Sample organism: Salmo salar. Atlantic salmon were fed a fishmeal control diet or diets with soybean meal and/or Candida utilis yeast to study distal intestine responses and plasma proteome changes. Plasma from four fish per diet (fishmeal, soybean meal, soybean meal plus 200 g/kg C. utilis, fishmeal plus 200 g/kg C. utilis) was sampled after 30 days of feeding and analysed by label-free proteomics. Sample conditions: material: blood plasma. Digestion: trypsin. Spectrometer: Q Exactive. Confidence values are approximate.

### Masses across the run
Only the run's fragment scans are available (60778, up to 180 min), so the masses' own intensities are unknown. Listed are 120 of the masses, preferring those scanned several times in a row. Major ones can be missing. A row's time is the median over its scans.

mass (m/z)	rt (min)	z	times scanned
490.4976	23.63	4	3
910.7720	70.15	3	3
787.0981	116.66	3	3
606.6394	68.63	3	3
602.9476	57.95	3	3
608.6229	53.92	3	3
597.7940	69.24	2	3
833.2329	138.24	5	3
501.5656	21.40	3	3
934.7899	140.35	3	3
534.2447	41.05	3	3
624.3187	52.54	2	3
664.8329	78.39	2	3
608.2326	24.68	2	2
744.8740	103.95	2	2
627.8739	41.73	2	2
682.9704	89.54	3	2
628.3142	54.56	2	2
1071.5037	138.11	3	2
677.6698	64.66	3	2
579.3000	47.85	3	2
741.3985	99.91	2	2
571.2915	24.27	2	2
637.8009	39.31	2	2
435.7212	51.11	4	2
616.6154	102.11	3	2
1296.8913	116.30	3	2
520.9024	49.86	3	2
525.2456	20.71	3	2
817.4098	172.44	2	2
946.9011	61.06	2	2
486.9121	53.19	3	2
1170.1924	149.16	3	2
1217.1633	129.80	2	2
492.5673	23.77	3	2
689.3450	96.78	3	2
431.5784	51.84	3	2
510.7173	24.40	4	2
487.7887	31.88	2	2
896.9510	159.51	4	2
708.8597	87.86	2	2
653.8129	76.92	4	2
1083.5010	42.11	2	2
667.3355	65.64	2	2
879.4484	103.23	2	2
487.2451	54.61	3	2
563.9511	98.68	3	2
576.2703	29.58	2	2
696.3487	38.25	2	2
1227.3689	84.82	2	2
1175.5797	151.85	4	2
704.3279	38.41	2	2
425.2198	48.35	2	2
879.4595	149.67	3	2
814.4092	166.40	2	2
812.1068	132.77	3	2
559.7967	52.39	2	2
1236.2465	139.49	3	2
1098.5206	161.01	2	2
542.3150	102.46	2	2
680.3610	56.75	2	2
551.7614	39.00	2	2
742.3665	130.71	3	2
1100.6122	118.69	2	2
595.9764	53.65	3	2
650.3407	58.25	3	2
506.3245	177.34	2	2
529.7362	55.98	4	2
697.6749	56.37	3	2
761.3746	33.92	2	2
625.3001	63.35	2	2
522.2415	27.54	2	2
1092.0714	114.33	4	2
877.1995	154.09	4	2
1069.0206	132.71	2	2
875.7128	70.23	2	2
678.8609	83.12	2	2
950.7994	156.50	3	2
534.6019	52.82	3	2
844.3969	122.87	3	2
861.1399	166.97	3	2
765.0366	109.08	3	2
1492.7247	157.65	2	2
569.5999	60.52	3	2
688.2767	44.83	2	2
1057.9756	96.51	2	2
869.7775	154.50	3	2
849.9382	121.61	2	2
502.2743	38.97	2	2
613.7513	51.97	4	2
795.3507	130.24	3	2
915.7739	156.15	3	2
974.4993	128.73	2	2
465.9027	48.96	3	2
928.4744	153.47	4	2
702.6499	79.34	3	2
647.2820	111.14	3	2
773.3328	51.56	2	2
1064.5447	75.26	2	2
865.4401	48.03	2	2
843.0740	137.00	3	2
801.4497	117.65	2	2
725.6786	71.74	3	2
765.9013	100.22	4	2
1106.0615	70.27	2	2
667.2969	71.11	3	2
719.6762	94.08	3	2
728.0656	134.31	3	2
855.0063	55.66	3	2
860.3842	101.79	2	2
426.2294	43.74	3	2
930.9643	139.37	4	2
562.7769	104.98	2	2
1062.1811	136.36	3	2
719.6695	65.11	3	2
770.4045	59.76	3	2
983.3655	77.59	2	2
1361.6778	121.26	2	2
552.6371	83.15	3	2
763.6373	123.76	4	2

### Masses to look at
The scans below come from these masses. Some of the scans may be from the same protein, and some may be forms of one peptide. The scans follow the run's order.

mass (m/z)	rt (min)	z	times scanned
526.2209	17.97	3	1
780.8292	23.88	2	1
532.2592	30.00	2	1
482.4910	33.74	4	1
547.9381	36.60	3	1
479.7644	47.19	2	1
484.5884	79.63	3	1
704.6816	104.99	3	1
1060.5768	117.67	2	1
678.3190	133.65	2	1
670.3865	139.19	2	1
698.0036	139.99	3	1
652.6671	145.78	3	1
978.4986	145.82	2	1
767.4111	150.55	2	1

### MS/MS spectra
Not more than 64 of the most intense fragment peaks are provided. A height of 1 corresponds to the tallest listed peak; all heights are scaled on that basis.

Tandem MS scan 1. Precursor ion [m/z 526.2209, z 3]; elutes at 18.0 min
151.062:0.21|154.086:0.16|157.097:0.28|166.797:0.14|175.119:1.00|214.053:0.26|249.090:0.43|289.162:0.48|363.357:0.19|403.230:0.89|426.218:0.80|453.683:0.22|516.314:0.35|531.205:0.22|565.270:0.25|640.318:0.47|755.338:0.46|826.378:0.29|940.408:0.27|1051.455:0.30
Candidate: TM(ox)MEQNADDVHNR (95%)
Identified fragments: 175.12 y(1); 426.22 y(3); 289.16 y(2); 640.32 y(5); 755.34 y(6); 249.09 b(2); 1051.46 y(9)-NH3; 826.38 y(7); 940.41 y(8)

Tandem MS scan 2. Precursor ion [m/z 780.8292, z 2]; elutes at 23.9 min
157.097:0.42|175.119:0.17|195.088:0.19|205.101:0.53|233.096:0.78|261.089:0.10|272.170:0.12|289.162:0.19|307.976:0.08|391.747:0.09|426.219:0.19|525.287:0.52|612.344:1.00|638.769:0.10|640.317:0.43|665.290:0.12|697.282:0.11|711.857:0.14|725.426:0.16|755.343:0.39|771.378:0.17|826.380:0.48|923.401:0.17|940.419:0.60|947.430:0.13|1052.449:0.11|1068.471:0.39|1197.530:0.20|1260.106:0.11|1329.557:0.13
Compared with scan 1, this peptide measures about 16.00 Da lighter. Recurring here: that scan's y(1), y(2), y(3), y(5), y(6), y(7) and y(8). Shifted by that mass: that scan's b(2) to 233.10.
Candidate: TMMEQNADDVHNR (99%)
Identified fragments: 233.10 b(2); 940.42 y(8); 205.10 a(2); 525.29 y(4); 826.38 y(7); 640.32 y(5); 1068.47 y(9); 755.34 y(6); 1197.53 y(10); 426.22 y(3); 289.16 y(2); 923.40 y(8)-NH3; 175.12 y(1); 261.09 internal-ME

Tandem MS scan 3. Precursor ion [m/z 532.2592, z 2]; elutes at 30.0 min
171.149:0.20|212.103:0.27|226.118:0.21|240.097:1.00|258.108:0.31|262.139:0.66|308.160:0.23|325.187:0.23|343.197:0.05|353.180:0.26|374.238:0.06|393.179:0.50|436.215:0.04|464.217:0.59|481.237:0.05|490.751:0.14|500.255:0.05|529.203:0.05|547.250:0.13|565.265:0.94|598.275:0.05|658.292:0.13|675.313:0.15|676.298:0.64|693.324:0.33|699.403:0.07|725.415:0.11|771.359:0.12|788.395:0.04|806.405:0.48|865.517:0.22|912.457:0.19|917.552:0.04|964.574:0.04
Candidate: EQLQTAMDK (99%)
Identified fragments: 240.10 b(2)-H2O; 565.27 y(5); 262.14 y(2); 676.30 y(6)-NH3; 464.22 y(4); 393.18 y(3); 806.41 y(7); 693.32 y(6); 258.11 b(2); 353.18 b(3)-H2O; 675.31 y(6)-H2O; 547.25 y(5)-H2O; 343.20 a(3); 481.24 b(4)-H2O; 788.40 y(7)-H2O

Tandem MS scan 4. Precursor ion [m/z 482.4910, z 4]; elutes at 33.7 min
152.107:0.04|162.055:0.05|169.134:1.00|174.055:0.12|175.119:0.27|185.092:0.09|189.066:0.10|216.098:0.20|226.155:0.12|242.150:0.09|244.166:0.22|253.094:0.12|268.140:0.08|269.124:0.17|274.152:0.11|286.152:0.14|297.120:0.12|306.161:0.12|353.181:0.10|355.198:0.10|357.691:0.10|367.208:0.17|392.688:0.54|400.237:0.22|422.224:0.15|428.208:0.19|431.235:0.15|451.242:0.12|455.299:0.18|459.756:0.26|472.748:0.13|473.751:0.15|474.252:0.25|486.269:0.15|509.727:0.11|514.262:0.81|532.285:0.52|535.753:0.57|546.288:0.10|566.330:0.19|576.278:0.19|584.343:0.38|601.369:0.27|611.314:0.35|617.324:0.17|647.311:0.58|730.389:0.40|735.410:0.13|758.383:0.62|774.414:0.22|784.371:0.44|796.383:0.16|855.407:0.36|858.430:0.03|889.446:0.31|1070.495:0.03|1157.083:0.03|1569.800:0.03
Candidate: ERVEPFVSQAHDTAGQR (99%)
Identified fragments: 514.26 b(4); 758.38 b(6); 647.31 y(6); 535.75 y(10)++; 392.69 y(7)++; 532.29 y(5); 784.37 y(7); 730.39 a(6); 855.41 y(8); 611.31 b(5); 175.12 y(1); 216.10 internal-SQ; 576.28 y(11)-H2O++; 428.21 y(8)++; 367.21 b(3)-H2O; 269.12 b(2)-NH3; 431.24 y(4); 486.27 a(4); 286.15 b(2); 472.75 b(8)++; 306.16 b(5)++; 253.09 internal-HD; 268.14 b(2)-H2O; 1070.50 y(10)

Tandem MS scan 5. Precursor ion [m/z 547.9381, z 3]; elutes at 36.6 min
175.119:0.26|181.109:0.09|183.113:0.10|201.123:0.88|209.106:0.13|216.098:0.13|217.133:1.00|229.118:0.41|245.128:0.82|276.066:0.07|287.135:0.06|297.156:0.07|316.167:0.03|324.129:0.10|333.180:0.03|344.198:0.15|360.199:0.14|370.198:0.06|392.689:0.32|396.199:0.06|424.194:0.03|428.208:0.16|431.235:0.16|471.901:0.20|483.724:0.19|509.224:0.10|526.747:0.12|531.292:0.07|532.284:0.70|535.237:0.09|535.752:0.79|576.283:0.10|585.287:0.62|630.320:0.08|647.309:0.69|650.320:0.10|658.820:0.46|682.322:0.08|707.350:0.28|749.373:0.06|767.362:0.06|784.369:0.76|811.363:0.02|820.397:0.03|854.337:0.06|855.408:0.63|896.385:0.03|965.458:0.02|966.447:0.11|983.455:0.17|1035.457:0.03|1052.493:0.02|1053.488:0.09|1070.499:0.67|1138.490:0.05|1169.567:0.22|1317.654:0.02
Compared with scan 4, this peptide measures about 285.14 Da lighter. Recurring here: that scan's y(5), y(6), y(7), y(7)++, y(8), y(8)++, y(10) and y(10)++. Shifted by that mass: that scan's b(4) to 229.12 (b(2) here).
Candidate: VEPFVSQAHDTAGQR (99%)
Identified fragments: 217.13 internal-PF-CO; 201.12 a(2); 245.13 internal-PF; 535.75 y(10)++; 784.37 y(7); 532.28 y(5); 647.31 y(6); 1070.50 y(10); 855.41 y(8); 585.29 y(11)++; 658.82 y(12)++; 229.12 b(2); 392.69 y(7)++; 707.35 y(13)++; 175.12 y(1); 1169.57 y(11); 471.90 y(13)+++; 483.72 y(9)-NH3++; 431.24 y(4); 428.21 y(8)++; 344.20 internal-PFV; 360.20 y(3); 216.10 internal-SQ; 526.75 y(10)-H2O++; 966.45 y(9)-NH3; 324.13 internal-AHD; 576.28 y(11)-H2O++; 630.32 internal-PFVSQA; 287.14 internal-SQA; 424.19 internal-SQAH; 965.46 y(9)-H2O; 1052.49 y(10)-H2O

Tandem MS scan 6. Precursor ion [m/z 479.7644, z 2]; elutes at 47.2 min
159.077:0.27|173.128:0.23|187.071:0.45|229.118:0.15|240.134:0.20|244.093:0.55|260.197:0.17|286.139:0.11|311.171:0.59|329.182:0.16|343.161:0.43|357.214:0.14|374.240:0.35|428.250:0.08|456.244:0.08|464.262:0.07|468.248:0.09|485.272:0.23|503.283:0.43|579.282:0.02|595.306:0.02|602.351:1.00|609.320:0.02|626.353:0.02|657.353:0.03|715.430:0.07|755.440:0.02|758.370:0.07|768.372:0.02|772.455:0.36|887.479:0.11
Candidate: ADGLVENLK (99%)
Identified fragments: 602.35 y(5); 244.09 b(3); 187.07 b(2); 503.28 y(4); 343.16 internal-VEN; 772.46 y(7); 374.24 y(3); 159.08 a(2); 485.27 y(4)-H2O; 260.20 y(2); 229.12 internal-VE; 357.21 y(3)-NH3; 286.14 internal-DGL; 887.48 y(8); 456.24 b(5); 428.25 a(5); 715.43 y(6)

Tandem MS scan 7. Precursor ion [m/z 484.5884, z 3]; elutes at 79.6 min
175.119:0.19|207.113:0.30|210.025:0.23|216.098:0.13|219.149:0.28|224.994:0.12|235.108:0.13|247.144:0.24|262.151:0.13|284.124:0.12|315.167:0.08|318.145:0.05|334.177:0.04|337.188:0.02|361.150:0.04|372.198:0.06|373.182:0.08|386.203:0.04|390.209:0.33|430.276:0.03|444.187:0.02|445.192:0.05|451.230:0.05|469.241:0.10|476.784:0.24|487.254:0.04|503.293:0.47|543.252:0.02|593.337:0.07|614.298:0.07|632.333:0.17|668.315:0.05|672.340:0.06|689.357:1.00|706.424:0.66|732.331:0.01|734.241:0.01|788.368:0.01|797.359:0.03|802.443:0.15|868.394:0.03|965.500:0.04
Candidate: NTVATYLGEIQSR (99%)
Identified fragments: 689.36 y(6); 503.29 y(4); 390.21 y(3); 175.12 y(1); 632.33 y(5); 802.44 y(7); 262.15 y(2); 216.10 b(2); 469.24 b(5)-H2O; 373.18 y(3)-NH3; 315.17 b(3); 372.20 y(3)-H2O; 334.18 internal-YLG; 386.20 b(4); 487.25 b(5); 965.50 y(8)

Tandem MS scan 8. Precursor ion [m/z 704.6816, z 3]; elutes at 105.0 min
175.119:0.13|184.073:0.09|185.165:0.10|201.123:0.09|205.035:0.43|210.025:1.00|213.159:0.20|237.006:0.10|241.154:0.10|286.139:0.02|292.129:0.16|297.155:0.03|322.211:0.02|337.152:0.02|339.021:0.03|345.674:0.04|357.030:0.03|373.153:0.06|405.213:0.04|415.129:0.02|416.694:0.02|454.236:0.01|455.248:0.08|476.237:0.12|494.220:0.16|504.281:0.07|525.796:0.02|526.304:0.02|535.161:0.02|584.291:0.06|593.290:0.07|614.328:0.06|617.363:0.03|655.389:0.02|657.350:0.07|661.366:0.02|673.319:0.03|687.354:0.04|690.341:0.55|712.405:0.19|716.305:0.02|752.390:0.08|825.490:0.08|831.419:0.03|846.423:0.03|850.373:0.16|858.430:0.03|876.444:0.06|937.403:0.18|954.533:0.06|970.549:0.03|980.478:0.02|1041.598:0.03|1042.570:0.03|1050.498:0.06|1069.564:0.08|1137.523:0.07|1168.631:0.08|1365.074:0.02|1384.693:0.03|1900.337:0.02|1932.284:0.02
Candidate: VIYQIGDSVSLSC(cam)PVGMMR (99%)
Identified fragments: 690.34 y(6); 213.16 b(2); 937.40 y(8); 494.22 y(4); 850.37 y(7); 175.12 y(1); 185.17 a(2); 1137.52 y(10); 593.29 y(5); 504.28 b(4); 876.44 b(8); 405.21 internal-IYQ; 345.67 y(6)++; 858.43 b(8)-H2O; 673.32 y(6)-NH3; 617.36 b(5); 286.14 internal-IGD

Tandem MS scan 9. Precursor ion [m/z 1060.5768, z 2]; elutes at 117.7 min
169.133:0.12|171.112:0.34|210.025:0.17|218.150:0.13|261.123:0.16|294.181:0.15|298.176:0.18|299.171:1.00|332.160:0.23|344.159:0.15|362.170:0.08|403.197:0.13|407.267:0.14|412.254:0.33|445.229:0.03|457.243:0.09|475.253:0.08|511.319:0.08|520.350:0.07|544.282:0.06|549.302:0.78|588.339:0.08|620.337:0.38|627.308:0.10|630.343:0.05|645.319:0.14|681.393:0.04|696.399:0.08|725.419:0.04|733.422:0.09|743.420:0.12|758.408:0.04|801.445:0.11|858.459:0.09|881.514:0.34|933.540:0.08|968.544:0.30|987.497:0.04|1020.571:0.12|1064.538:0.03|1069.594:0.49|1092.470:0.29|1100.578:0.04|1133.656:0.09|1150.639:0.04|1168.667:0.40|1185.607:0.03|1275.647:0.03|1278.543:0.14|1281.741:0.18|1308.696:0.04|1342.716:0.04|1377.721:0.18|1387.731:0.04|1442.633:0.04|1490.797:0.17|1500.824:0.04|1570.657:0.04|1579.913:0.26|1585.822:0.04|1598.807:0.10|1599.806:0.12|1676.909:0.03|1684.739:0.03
Candidate: TTLEGKIDELSSLIAPYAAK (99%)
Identified fragments: 549.30 y(5); 620.34 y(6); 332.16 internal-APY; 1377.72 y(13); 298.18 b(3)-H2O; 1490.80 y(14); 403.20 internal-APYA; 218.15 y(2); 743.42 b(7); 1020.57 y(10); 801.45 y(15)-NH3++; 733.42 y(7); 1133.66 y(11); 858.46 b(8); 933.54 y(9); 630.34 b(6); 1387.73 b(13); 1100.58 b(10); 1500.82 b(14); 725.42 b(7)-H2O; 987.50 b(9); 445.23 b(4)

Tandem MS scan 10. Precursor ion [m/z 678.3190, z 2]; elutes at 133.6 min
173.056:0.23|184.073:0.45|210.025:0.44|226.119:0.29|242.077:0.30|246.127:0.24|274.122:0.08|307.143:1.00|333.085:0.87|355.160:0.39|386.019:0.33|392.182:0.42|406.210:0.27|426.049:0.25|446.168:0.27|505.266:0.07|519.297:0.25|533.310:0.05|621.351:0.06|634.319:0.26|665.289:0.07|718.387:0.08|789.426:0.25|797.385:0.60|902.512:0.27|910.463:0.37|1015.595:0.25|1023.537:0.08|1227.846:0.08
Candidate: (carb)-EC(cam)LLYDLVC(cam)K (90%)
Identified fragments: 307.14 y(2); 333.09 b(2); 797.39 y(6); 392.18 internal-LYD; 910.46 y(7); 406.21 y(3); 446.17 b(3); 634.32 y(5); 519.30 y(4); 246.13 internal-C(cam)L-CO; 173.06 b(1); 274.12 internal-C(cam)L; 505.27 internal-LLYD

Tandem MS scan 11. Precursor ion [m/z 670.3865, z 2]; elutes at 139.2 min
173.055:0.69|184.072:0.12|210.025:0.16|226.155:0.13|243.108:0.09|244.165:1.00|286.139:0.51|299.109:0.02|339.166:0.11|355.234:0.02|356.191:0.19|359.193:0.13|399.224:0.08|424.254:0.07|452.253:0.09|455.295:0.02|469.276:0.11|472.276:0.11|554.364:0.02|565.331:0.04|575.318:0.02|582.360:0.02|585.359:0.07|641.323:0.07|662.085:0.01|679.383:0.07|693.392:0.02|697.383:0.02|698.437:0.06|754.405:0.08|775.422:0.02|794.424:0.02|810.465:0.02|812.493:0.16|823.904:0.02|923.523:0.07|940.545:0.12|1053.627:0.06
Candidate: IGLDQAGVKVNPK isolated at M+1 (50%); or IGDLQAGVKVNPK isolated at M+1 (10%); or none of these (40%)
Identified fragments (top candidate): 244.17 y(2); 286.14 internal-GLD; 356.19 internal-QAGV; 812.49 y(8); 226.16 y(2)-H2O; 940.55 y(9); 399.22 b(4); 754.41 b(8); 585.36 y(5); 923.52 y(9)-NH3

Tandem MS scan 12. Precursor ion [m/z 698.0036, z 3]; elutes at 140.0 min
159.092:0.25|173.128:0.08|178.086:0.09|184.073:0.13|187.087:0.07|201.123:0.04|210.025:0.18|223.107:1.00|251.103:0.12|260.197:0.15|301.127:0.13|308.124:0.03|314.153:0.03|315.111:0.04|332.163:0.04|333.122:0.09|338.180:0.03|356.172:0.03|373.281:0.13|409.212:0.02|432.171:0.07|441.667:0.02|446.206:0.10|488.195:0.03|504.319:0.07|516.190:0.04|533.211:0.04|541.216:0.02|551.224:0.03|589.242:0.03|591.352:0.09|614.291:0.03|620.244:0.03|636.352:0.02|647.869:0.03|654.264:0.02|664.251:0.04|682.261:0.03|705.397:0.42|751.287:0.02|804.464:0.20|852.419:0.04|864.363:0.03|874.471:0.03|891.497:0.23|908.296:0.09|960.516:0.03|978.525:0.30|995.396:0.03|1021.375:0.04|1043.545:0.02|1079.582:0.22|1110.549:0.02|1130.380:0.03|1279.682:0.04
Candidate: SYGGWMMSLTSSVNSMLLK (99%)
Identified fragments: 223.11 a(2); 705.40 y(6); 978.53 y(9); 159.09 imm. W; 891.50 y(8); 1079.58 y(10); 804.46 y(7); 260.20 y(2); 373.28 y(3); 301.13 internal-GGW; 251.10 b(2); 446.21 internal-NSML; 591.35 y(5); 333.12 internal-NSM; 173.13 internal-SL-CO; 504.32 y(4); 432.17 internal-GGWM; 201.12 internal-SL; 533.21 b(5)-H2O; 664.25 b(6)-H2O; 315.11 internal-NSM-H2O; 332.16 internal-MSL; 1279.68 y(12); 314.15 internal-MSL-H2O; 551.22 b(5); 682.26 b(6); 874.47 y(8)-NH3; 960.52 y(9)-H2O; 308.12 b(3)

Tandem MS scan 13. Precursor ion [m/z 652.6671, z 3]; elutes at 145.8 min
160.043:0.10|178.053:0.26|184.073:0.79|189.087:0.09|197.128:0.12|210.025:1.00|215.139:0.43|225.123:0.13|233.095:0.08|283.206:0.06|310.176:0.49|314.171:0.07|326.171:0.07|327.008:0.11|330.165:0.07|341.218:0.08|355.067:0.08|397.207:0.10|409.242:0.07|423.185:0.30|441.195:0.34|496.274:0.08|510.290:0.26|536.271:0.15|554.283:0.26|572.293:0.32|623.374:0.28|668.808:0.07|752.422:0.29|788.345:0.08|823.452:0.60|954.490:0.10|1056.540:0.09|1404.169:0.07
Candidate: ELDTLITDTMAELTVYK (99%)
Identified fragments: 823.45 y(7); 310.18 y(2); 215.14 a(2); 441.20 b(4)-H2O; 572.29 b(5); 752.42 y(6); 623.37 y(5); 510.29 y(4); 554.28 b(5)-H2O; 225.12 b(2)-H2O; 954.49 y(8); 233.10 internal-TM; 409.24 y(3); 314.17 internal-AEL; 330.17 a(3)

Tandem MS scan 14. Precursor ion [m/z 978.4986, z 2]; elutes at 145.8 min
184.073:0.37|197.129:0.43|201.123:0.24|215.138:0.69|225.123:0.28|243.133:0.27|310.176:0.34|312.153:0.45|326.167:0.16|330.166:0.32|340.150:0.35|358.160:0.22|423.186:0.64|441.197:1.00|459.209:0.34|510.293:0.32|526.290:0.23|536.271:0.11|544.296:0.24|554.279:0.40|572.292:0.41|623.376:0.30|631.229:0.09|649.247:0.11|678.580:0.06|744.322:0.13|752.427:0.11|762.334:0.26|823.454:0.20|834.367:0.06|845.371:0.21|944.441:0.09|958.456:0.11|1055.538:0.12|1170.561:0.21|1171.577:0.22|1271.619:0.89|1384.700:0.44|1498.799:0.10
The same neutral mass as scan 13, in a different charge state and at about the same time. Shared peaks include that scan's b(5), y(2), y(4), y(5) and y(7).
Candidate: ELDTLITDTMAELTVYK (99%)
Identified fragments: 441.20 b(4)-H2O; 1271.62 y(11); 215.14 a(2); 1384.70 y(12); 572.29 b(5); 554.28 b(5)-H2O; 340.15 b(3)-H2O; 310.18 y(2); 459.21 b(4); 510.29 y(4); 330.17 a(3); 623.38 y(5); 225.12 b(2)-H2O; 243.13 b(2); 201.12 internal-TV; 544.30 a(5); 358.16 b(3); 1170.56 y(10); 823.45 y(7); 1055.54 y(9)

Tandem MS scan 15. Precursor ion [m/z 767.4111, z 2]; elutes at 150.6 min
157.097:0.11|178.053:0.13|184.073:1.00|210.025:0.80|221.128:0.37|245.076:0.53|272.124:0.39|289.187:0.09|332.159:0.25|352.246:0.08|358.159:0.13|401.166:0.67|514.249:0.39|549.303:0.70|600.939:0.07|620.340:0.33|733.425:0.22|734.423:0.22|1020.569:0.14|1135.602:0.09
Against scan 9, the neutral mass is about 586.33 Da lighter. The peaks in common include that scan's y(5), y(6), y(7) and y(10). Moved by the same mass: that scan's b(8) to 272.12 (b(2) here), b(9) to 401.17 (b(3) here), b(10) to 514.25 (b(4) here).
Candidate: (carb)-IDELSSLIAPYAAK (90%)
Identified fragments: 549.30 y(5); 401.17 b(3); 245.08 internal-DE; 514.25 b(4); 272.12 b(2); 620.34 y(6); 332.16 internal-APY; 733.43 y(7); 1020.57 y(10); 358.16 internal-DEL; 157.10 b(1); 289.19 y(3)

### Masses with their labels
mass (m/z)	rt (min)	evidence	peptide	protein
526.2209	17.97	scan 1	TM(ox)MEQNADDVHNR	a variant or close relative of apoeb
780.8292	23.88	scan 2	TMMEQNADDVHNR	a variant or close relative of apoeb
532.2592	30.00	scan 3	EQLQTAMDK	apoeb
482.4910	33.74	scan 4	ERVEPFVSQAHDTAGQR	a variant or close relative of apoeb
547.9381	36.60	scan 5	VEPFVSQAHDTAGQR	a variant or close relative of apoeb
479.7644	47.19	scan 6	ADGLVENLK	apoeb
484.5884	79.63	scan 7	NTVATYLGEIQSR	apoeb
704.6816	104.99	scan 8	VIYQIGDSVSLSC(cam)PVGMMR	c7b
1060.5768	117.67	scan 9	TTLEGKIDELSSLIAPYAAK	apoeb
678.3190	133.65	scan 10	(carb)-EC(cam)LLYDLVC(cam)K	HEBP2
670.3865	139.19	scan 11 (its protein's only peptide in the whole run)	IGLDQAGVKVNPK isolated at M+1 (uncertain)	thioredoxin-disulfide reductase (NADPH) (A0A1S3P7E1), if the peptide is right (rests on one peptide)
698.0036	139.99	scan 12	SYGGWMMSLTSSVNSMLLK	HEBP2
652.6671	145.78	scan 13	ELDTLITDTMAELTVYK	apoeb
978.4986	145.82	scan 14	ELDTLITDTMAELTVYK	apoeb
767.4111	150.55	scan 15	(carb)-IDELSSLIAPYAAK	apoeb

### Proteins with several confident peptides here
- Scans 1, 2, 3, 4, 5, 6, 7, 9, 13, 14 and 15: 9 peptides of Apolipoprotein Eb (apoeb, A0A1S3N6Y0) or of its close relatives.
- Scans 10 and 12: 2 peptides of Heme-binding protein 1 (HEBP2, B5XAZ1). These scans cover residues 34-43 and 150-168 of its 215 residues.